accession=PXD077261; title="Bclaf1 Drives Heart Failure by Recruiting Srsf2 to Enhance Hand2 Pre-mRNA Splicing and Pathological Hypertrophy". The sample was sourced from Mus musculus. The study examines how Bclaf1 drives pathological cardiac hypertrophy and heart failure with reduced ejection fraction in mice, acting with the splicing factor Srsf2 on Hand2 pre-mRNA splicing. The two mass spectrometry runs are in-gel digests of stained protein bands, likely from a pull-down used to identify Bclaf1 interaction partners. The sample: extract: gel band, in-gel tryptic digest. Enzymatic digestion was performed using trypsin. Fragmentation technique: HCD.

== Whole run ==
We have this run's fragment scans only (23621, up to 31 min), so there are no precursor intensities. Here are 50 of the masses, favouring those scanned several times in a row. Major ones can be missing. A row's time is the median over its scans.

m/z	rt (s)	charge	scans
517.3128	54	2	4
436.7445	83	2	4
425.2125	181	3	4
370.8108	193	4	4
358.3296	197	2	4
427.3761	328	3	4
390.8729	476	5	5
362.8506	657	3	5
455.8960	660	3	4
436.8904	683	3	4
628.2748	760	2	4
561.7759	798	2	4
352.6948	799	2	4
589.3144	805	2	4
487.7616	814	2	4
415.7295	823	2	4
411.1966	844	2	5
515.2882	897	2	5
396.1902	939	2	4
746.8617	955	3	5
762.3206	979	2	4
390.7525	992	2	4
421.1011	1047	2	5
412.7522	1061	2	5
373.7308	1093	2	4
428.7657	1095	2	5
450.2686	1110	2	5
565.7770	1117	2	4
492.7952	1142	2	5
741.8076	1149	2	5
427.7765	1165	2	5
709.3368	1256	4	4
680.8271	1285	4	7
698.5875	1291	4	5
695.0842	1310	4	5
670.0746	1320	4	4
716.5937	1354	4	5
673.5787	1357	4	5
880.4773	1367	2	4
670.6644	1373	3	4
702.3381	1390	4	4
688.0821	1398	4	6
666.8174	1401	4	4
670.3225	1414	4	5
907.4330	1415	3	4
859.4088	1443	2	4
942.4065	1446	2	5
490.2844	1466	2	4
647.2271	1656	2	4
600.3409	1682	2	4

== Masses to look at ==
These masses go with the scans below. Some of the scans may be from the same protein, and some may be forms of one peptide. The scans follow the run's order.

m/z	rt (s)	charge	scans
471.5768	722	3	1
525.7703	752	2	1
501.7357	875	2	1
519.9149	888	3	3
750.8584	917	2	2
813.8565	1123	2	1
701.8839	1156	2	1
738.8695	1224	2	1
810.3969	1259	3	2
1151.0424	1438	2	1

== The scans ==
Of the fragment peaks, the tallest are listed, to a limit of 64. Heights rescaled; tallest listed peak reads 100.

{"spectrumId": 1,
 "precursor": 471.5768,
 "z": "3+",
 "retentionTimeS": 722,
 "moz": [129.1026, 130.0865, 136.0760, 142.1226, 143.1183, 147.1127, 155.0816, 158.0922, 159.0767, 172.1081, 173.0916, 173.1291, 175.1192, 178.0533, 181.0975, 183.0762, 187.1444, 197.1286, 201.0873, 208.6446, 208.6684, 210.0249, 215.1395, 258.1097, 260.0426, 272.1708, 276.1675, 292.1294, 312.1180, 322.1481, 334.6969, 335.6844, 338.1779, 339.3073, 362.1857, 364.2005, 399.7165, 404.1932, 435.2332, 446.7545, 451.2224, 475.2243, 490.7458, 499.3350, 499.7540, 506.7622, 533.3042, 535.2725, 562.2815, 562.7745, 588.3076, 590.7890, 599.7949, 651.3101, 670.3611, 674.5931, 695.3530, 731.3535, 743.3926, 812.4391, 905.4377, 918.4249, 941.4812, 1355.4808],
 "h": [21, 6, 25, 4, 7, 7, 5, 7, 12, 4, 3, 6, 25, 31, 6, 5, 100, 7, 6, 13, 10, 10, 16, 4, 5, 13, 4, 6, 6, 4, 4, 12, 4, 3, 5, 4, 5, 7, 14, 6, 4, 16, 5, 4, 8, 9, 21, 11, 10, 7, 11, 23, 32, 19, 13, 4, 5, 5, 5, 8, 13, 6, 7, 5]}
Interpreted peaks: 175.12 y1, 276.17 y2, 533.30 y5, 670.36 y6, 335.68 y6++, 812.44 y8, 499.75 y9++, 535.27 y10++, 599.79 y11++, 215.14 b2, 158.09 y1-NH3, 490.75 y9-H2O++, 590.79 y11-H2O++, 197.13 b2-H2O, 187.14 a2, 159.08 internal GT, 173.09 internal EA-CO, 183.08 internal EA-H2O, 201.09 internal EA, 258.11 internal AE[Carbamidomethyl]
ID: TIEAE[Carbamidomethyl]AAHGTVTR
Probability correct: 0.35
Other contenders: TIE[Carbamidomethyl]AEAAHGTVTR (0.30)
The peaks do not settle the modification site.
Source protein: Isocitrate dehydrogenase [NADP], mitochondrial (Idh2, P54071), if the peptide is right

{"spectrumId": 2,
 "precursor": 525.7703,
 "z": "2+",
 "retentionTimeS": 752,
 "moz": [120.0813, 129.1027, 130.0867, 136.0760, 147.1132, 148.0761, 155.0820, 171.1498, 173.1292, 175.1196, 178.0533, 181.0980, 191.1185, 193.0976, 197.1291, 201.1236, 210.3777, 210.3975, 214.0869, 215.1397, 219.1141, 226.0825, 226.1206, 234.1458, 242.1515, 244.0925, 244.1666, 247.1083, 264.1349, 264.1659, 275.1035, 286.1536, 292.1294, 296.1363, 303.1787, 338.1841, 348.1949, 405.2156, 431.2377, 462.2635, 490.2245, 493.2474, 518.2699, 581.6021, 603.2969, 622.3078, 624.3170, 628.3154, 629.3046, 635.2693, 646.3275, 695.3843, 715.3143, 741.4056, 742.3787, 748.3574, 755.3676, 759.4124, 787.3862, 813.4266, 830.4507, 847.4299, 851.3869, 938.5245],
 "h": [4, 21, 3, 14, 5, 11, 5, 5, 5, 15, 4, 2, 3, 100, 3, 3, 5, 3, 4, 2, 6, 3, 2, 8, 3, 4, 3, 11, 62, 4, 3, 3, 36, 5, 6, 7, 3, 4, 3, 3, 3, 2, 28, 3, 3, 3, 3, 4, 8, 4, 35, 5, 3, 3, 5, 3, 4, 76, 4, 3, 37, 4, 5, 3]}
Interpreted peaks: 175.12 y1, 303.18 y2, 431.24 y3, 518.27 y4, 646.33 y5, 759.41 y6, 830.45 y7, 292.13 b2, 405.22 b3, 286.15 y2-NH3, 628.32 y5-H2O, 629.30 y5-NH3, 741.41 y6-H2O, 813.43 y7-NH3, 193.10 a1, 264.13 a2, 242.15 internal LQ, 136.08 immonium Y
ID: [Carbamidomethyl]-YALQSQQR
Probability correct: 0.75
Source protein: 3-ketoacyl-CoA thiolase, mitochondrial (Acaa2, Q8BWT1), if the peptide is right

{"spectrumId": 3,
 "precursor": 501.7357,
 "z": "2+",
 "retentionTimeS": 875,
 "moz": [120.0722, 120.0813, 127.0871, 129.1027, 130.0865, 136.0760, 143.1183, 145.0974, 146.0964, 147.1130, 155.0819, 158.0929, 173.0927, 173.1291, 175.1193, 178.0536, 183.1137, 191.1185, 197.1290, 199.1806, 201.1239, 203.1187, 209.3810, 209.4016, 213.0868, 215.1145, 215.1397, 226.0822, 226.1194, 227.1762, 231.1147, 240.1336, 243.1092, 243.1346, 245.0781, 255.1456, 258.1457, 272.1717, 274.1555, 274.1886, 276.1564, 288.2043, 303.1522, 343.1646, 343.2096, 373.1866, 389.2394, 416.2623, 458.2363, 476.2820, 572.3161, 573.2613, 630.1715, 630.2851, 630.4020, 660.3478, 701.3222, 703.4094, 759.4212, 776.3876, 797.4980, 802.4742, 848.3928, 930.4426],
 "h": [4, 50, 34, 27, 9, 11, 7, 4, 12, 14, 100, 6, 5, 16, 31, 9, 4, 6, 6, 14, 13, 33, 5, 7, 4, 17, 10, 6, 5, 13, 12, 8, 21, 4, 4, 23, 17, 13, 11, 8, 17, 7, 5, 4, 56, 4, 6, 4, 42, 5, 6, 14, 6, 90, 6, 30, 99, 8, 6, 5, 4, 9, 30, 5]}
Interpreted peaks: 175.12 y1, 272.17 y2, 343.21 y3, 458.24 y4, 573.26 y5, 630.29 y6, 701.32 y7, 848.39 y8, 155.08 b2, 373.19 b4, 158.09 y1-NH3, 255.15 y2-NH3, 127.09 a2, 274.16 a3, 120.08 immonium F
ID: PGFAGDDAPR
Probability correct: 0.99
Source protein: a variant or close relative of Actin, alpha cardiac muscle 1 (Actc1, P68033)

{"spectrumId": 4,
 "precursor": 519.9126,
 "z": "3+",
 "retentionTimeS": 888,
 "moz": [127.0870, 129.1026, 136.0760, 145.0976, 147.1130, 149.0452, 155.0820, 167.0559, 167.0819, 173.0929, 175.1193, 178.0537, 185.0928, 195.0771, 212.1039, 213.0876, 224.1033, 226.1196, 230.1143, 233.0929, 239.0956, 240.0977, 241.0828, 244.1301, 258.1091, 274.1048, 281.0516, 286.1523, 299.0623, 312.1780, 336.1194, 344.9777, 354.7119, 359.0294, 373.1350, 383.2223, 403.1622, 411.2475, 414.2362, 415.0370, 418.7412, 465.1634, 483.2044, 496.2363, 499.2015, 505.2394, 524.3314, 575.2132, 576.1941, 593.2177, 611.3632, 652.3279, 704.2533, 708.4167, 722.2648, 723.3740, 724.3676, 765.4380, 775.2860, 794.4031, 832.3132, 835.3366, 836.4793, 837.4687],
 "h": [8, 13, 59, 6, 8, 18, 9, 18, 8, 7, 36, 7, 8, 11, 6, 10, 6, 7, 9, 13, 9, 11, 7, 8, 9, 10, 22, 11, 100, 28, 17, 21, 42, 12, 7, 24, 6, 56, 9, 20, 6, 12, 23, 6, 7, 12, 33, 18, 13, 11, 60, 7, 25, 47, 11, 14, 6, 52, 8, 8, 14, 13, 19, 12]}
Interpreted peaks: 175.12 y1, 312.18 y2, 411.25 y3, 524.33 y4, 611.36 y5, 708.42 y6, 354.71 y6++, 765.44 y7, 383.22 y7++, 836.48 y8, 418.74 y8++, 258.11 b2, 593.22 b4, 722.26 b5, 240.10 b2-H2O, 241.08 b2-NH3, 403.16 b3-H2O, 575.21 b4-H2O, 576.19 b4-NH3, 704.25 b5-H2O, 775.29 b6-H2O, 832.31 b7-H2O, 230.11 a2, 127.09 internal GP-CO, 155.08 internal GP, 167.08 internal PS-H2O, 185.09 internal PS, 226.12 internal AGP, 336.12 internal YD[Carbamidomethyl], 373.14 internal D[Carbamidomethyl]EA, 465.16 internal EYD[Carbamidomethyl], 136.08 immonium Y
ID: QEYD[Carbamidomethyl]EAGPSIVHR
Probability correct: 0.75
Source protein: Actin, alpha cardiac muscle 1 (Actc1, P68033) (or a close relative), if the peptide is right

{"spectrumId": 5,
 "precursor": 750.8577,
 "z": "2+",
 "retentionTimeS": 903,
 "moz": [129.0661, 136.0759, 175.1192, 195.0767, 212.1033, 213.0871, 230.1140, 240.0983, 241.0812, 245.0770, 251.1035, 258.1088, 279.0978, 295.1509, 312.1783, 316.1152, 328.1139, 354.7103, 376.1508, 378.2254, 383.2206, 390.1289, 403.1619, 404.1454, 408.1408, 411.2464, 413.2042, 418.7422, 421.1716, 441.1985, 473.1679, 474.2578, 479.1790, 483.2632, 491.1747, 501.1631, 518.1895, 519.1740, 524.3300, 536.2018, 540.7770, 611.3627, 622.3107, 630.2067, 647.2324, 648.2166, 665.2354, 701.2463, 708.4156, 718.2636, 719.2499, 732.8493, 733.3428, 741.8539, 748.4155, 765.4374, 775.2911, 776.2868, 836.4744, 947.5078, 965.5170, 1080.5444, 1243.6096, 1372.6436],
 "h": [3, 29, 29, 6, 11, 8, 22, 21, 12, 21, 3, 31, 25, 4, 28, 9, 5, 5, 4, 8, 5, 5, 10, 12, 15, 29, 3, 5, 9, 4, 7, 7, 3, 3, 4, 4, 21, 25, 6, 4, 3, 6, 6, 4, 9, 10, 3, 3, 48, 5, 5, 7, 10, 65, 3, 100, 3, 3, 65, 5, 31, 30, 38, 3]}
Interpreted peaks: 175.12 y1, 312.18 y2, 411.25 y3, 524.33 y4, 611.36 y5, 708.42 y6, 354.71 y6++, 765.44 y7, 383.22 y7++, 836.47 y8, 418.74 y8++, 965.52 y9, 483.26 y9++, 1080.54 y10, 540.78 y10++, 1243.61 y11, 622.31 y11++, 1372.64 y12, 258.11 b2, 421.17 b3, 536.20 b4, 665.24 b5, 295.15 y2-NH3, 748.42 y7-NH3, 947.51 y9-H2O, 474.26 y9-H2O++, 240.10 b2-H2O, 241.08 b2-NH3, 403.16 b3-H2O, 404.15 b3-NH3, 518.19 b4-H2O, 519.17 b4-NH3, 647.23 b5-H2O, 648.22 b5-NH3, 718.26 b6-H2O, 719.25 b6-NH3, 775.29 b7-H2O, 230.11 a2, 741.85 parent-H2O++, 129.07 internal AG, 245.08 internal DE, 251.10 internal YD-CO, 279.10 internal YD, 316.12 internal DEA, 390.13 internal EYD-H2O, 408.14 internal EYD, 479.18 internal YDEA, 136.08 immonium Y
ID: QEYDEAGPSIVHR
Probability correct: 0.99
Source protein: Actin, alpha cardiac muscle 1 (Actc1, P68033) (or a close relative)

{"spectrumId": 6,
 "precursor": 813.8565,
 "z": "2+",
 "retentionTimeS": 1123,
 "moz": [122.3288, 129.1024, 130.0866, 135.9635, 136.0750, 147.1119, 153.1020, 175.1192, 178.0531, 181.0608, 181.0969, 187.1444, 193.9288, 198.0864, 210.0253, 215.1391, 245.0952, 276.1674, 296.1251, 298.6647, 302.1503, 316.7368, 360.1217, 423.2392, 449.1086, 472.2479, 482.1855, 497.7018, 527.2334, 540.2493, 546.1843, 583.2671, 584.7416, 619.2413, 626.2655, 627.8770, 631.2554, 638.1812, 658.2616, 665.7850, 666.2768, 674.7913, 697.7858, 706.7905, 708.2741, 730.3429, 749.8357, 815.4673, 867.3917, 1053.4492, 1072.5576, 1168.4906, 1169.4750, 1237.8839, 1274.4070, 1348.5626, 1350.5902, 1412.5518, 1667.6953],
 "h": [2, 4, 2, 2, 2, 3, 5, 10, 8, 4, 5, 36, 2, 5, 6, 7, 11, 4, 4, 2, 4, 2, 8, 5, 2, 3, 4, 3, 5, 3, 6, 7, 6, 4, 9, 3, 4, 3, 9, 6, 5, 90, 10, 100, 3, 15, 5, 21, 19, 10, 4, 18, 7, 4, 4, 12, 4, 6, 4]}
Interpreted peaks: 175.12 y1, 276.17 y2, 423.24 y3, 583.27 y4, 730.34 y5, 867.39 y6, 1053.45 y8, 527.23 y8++, 1168.49 y9, 584.74 y9++, 658.26 y10++, 1412.55 y11, 706.79 y11++, 215.14 b2, 626.27 y10-CH4SO++, 674.79 y11-CH4SO++, 697.79 y11-H2O++, 187.14 a2, 245.10 internal PM[Oxidation], 360.12 internal PM[Oxidation]D, 546.18 internal PM[Oxidation]DGE
ID: TIPM[Oxidation]DGEHFC[Carbamidomethyl]FTR
Probability correct: 0.99
Source protein: Aldehyde dehydrogenase X, mitochondrial (Aldh1b1, Q9CZS1)

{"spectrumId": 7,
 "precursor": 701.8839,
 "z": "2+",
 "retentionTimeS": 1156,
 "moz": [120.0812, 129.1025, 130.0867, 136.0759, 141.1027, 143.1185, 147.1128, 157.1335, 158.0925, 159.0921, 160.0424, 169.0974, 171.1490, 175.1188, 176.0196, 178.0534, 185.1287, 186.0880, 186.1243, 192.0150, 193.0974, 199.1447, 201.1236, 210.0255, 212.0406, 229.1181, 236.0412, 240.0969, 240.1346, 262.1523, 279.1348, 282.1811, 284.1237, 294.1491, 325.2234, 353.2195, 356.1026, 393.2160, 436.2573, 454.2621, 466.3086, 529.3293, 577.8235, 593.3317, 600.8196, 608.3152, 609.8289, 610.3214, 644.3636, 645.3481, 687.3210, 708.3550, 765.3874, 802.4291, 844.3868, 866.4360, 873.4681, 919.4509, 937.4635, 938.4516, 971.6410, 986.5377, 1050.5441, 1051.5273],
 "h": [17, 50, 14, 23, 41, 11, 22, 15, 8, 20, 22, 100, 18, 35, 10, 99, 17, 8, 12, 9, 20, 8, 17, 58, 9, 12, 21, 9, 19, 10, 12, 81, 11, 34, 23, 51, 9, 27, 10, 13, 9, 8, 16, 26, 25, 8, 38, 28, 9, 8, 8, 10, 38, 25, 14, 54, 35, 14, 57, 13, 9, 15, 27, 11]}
Interpreted peaks: 147.11 y1, 294.15 y2, 393.22 y3, 593.33 y5, 708.36 y6, 765.39 y7, 866.44 y8, 937.46 y9, 1050.54 y10, 609.83 y12++, 645.35 y13++, 185.13 b2, 282.18 b3, 353.22 b4, 466.31 b5, 129.10 y1-H2O, 130.09 y1-NH3, 644.36 y6-CH4SO, 802.43 y8-CH4SO, 873.47 y9-CH4SO, 919.45 y9-H2O, 577.82 y12-CH4SO++, 600.82 y12-H2O++, 157.13 a2, 325.22 a4, 240.13 internal APA
ID: LAPALATGN[Deamidated]TVVM[Oxidation]K
Probability correct: 0.98
Source protein: Aldehyde dehydrogenase X, mitochondrial (Aldh1b1, Q9CZS1)

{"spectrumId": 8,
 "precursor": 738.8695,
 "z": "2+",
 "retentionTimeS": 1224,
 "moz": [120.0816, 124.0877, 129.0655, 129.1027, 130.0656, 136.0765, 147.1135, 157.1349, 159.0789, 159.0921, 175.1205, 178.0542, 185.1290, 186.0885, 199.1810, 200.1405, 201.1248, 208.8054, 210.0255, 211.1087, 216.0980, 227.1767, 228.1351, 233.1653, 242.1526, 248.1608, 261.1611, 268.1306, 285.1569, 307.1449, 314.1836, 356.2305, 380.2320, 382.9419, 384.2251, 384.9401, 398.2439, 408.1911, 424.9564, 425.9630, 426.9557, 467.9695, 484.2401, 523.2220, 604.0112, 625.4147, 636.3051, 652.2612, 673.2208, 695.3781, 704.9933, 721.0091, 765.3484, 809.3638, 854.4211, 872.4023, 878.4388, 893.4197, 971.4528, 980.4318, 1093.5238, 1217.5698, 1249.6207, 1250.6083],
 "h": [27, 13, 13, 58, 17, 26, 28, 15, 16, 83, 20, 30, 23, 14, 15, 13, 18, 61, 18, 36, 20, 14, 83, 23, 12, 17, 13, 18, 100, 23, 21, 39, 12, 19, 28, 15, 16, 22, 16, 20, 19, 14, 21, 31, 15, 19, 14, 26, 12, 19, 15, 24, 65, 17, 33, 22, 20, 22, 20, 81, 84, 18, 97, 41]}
Interpreted peaks: 147.11 y1, 307.14 y2, 408.19 y3, 523.22 y4, 652.26 y5, 765.35 y6, 980.43 y8, 1093.52 y9, 1249.62 y11, 228.14 b2, 285.16 b3, 384.23 b4, 129.10 y1-H2O, 211.11 b2-NH3, 268.13 b3-NH3, 695.38 b7-NH3, 200.14 a2, 356.23 a4, 186.09 internal QG, 201.12 internal IS, 216.10 internal SQ, 242.15 internal QL, 398.24 internal QGVI
ID: VQGVISQLEDTC[Carbamidomethyl]K
Probability correct: 0.99
Source protein: Tripartite motif-containing 55 (Trim55, G3X8Y1)

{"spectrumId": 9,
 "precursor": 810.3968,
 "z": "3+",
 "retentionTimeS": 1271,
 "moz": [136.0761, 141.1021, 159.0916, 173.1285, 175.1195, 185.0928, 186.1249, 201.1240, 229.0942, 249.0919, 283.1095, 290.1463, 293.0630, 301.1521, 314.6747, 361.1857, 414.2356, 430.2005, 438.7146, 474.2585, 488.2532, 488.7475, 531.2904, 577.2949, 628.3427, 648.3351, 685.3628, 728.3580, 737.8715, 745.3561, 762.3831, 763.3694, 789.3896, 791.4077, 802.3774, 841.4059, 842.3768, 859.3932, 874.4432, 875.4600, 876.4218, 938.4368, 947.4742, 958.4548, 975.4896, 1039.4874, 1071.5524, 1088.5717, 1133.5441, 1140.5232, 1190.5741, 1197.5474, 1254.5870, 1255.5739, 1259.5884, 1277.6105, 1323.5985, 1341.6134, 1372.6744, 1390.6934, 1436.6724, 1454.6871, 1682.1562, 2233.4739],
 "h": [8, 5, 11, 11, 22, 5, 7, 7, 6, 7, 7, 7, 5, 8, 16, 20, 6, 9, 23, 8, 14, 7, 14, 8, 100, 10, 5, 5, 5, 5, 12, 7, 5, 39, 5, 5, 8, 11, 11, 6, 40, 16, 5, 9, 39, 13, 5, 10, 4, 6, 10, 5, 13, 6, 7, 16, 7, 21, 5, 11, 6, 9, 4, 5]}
Interpreted peaks: 175.12 y1, 290.15 y2, 361.19 y3, 474.26 y4, 531.29 y5, 628.34 y6, 314.67 y6++, 791.41 y7, 938.44 y8, 1039.49 y9, 1140.52 y10, 1197.55 y11, 1254.59 y12, 1341.61 y13, 1454.69 y14, 186.12 b1, 301.15 b2, 414.24 b3, 577.29 b4, 648.34 b5, 762.38 b6, 876.42 b7, 438.71 b7++, 975.49 b8, 488.25 b8++, 1088.57 b9, 1390.69 b13, 874.44 y8-CH4SO, 1190.57 y12-CH4SO, 1277.61 y13-CH4SO, 1323.60 y13-H2O, 1436.67 y14-H2O, 745.36 b6-NH3, 859.39 b7-NH3, 430.20 b7-NH3++, 958.45 b8-NH3, 1071.55 b9-NH3, 1372.67 b13-H2O, 737.87 b14-NH3++, 173.13 internal LS-CO, 201.12 internal LS, 229.09 internal NN, 249.09 internal TM[Oxidation], 136.08 immonium Y
ID: [Carbamidomethyl]-KDLYANNVLSGGTTM[Oxidation]YPGIADR
Probability correct: 0.85
Source protein: Actin, alpha cardiac muscle 1 (Actc1, P68033) (or a close relative)

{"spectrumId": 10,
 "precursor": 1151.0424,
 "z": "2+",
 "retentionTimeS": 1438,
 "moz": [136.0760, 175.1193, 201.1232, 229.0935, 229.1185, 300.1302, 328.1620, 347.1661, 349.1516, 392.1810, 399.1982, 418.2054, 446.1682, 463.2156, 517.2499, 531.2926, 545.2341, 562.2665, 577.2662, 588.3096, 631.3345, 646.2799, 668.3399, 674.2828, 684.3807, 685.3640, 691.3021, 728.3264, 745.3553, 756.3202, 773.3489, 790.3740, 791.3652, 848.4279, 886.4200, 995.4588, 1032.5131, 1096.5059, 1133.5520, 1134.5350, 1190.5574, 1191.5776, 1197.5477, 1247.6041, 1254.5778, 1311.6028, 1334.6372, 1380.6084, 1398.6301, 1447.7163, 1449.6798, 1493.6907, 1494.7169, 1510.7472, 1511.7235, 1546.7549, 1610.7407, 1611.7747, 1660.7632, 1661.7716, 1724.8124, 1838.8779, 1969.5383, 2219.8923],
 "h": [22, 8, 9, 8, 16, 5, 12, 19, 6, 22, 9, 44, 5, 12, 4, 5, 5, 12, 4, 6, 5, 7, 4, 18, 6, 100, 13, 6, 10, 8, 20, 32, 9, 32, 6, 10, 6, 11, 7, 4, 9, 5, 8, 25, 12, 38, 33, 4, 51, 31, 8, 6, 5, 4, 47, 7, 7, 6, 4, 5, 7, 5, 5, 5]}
Interpreted peaks: 175.12 y1, 347.17 y2, 418.21 y3, 531.29 y4, 588.31 y5, 685.36 y6, 848.43 y7, 995.46 y8, 1096.51 y9, 1197.55 y10, 1254.58 y11, 1311.60 y12, 1398.63 y13, 1511.72 y14, 1724.81 y16, 1838.88 y17, 229.12 b2, 392.18 b3, 463.22 b4, 577.27 b5, 691.30 b6, 790.37 b7, 668.34 y6-NH3, 1032.51 y9-CH4SO, 1133.55 y10-CH4SO, 1247.60 y12-CH4SO, 1334.64 y13-CH4SO, 1380.61 y13-H2O, 1447.72 y14-CH4SO, 1493.69 y14-H2O, 674.28 b6-NH3, 773.35 b7-NH3, 886.42 b8-NH3, 201.12 a2, 229.09 internal NN, 300.13 internal ANN, 328.16 internal NNV, 349.15 internal YAN, 399.20 internal ANNV, 136.08 immonium Y
ID: DLYANNVLSGGTTM[Oxidation]YPGIAD[Carbamidomethyl]R
Probability correct: 0.90
Source protein: Actin, alpha cardiac muscle 1 (Actc1, P68033) (or a close relative)

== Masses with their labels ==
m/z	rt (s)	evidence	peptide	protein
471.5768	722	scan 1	TIEAE[Carbamidomethyl]AAHGTVTR (only a guess)	Idh2, if the peptide is right
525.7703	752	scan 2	[Carbamidomethyl]-YALQSQQR (uncertain)	Acaa2, if the peptide is right
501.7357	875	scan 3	PGFAGDDAPR	a variant or close relative of Actc1
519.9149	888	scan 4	QEYD[Carbamidomethyl]EAGPSIVHR (uncertain)	Actc1 (or a close relative), if the peptide is right
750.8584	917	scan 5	QEYDEAGPSIVHR	Actc1 (or a close relative)
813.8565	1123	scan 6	TIPM[Oxidation]DGEHFC[Carbamidomethyl]FTR	Aldh1b1
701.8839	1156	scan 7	LAPALATGN[Deamidated]TVVM[Oxidation]K	Aldh1b1
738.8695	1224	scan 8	VQGVISQLEDTC[Carbamidomethyl]K	Trim55
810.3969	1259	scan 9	[Carbamidomethyl]-KDLYANNVLSGGTTM[Oxidation]YPGIADR	Actc1 (or a close relative)
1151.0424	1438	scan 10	DLYANNVLSGGTTM[Oxidation]YPGIAD[Carbamidomethyl]R	Actc1 (or a close relative)

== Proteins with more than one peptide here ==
- Scans 3, 5, 9 and 10: 4 peptides of Actin, alpha cardiac muscle 1 (Actc1, P68033) or of its close relatives. Scan 4 may belong here too.
- Scans 6 and 7: 2 peptides of Aldehyde dehydrogenase X, mitochondrial (Aldh1b1, Q9CZS1). These scans cover residues 162-174 and 198-211 of its 519 residues.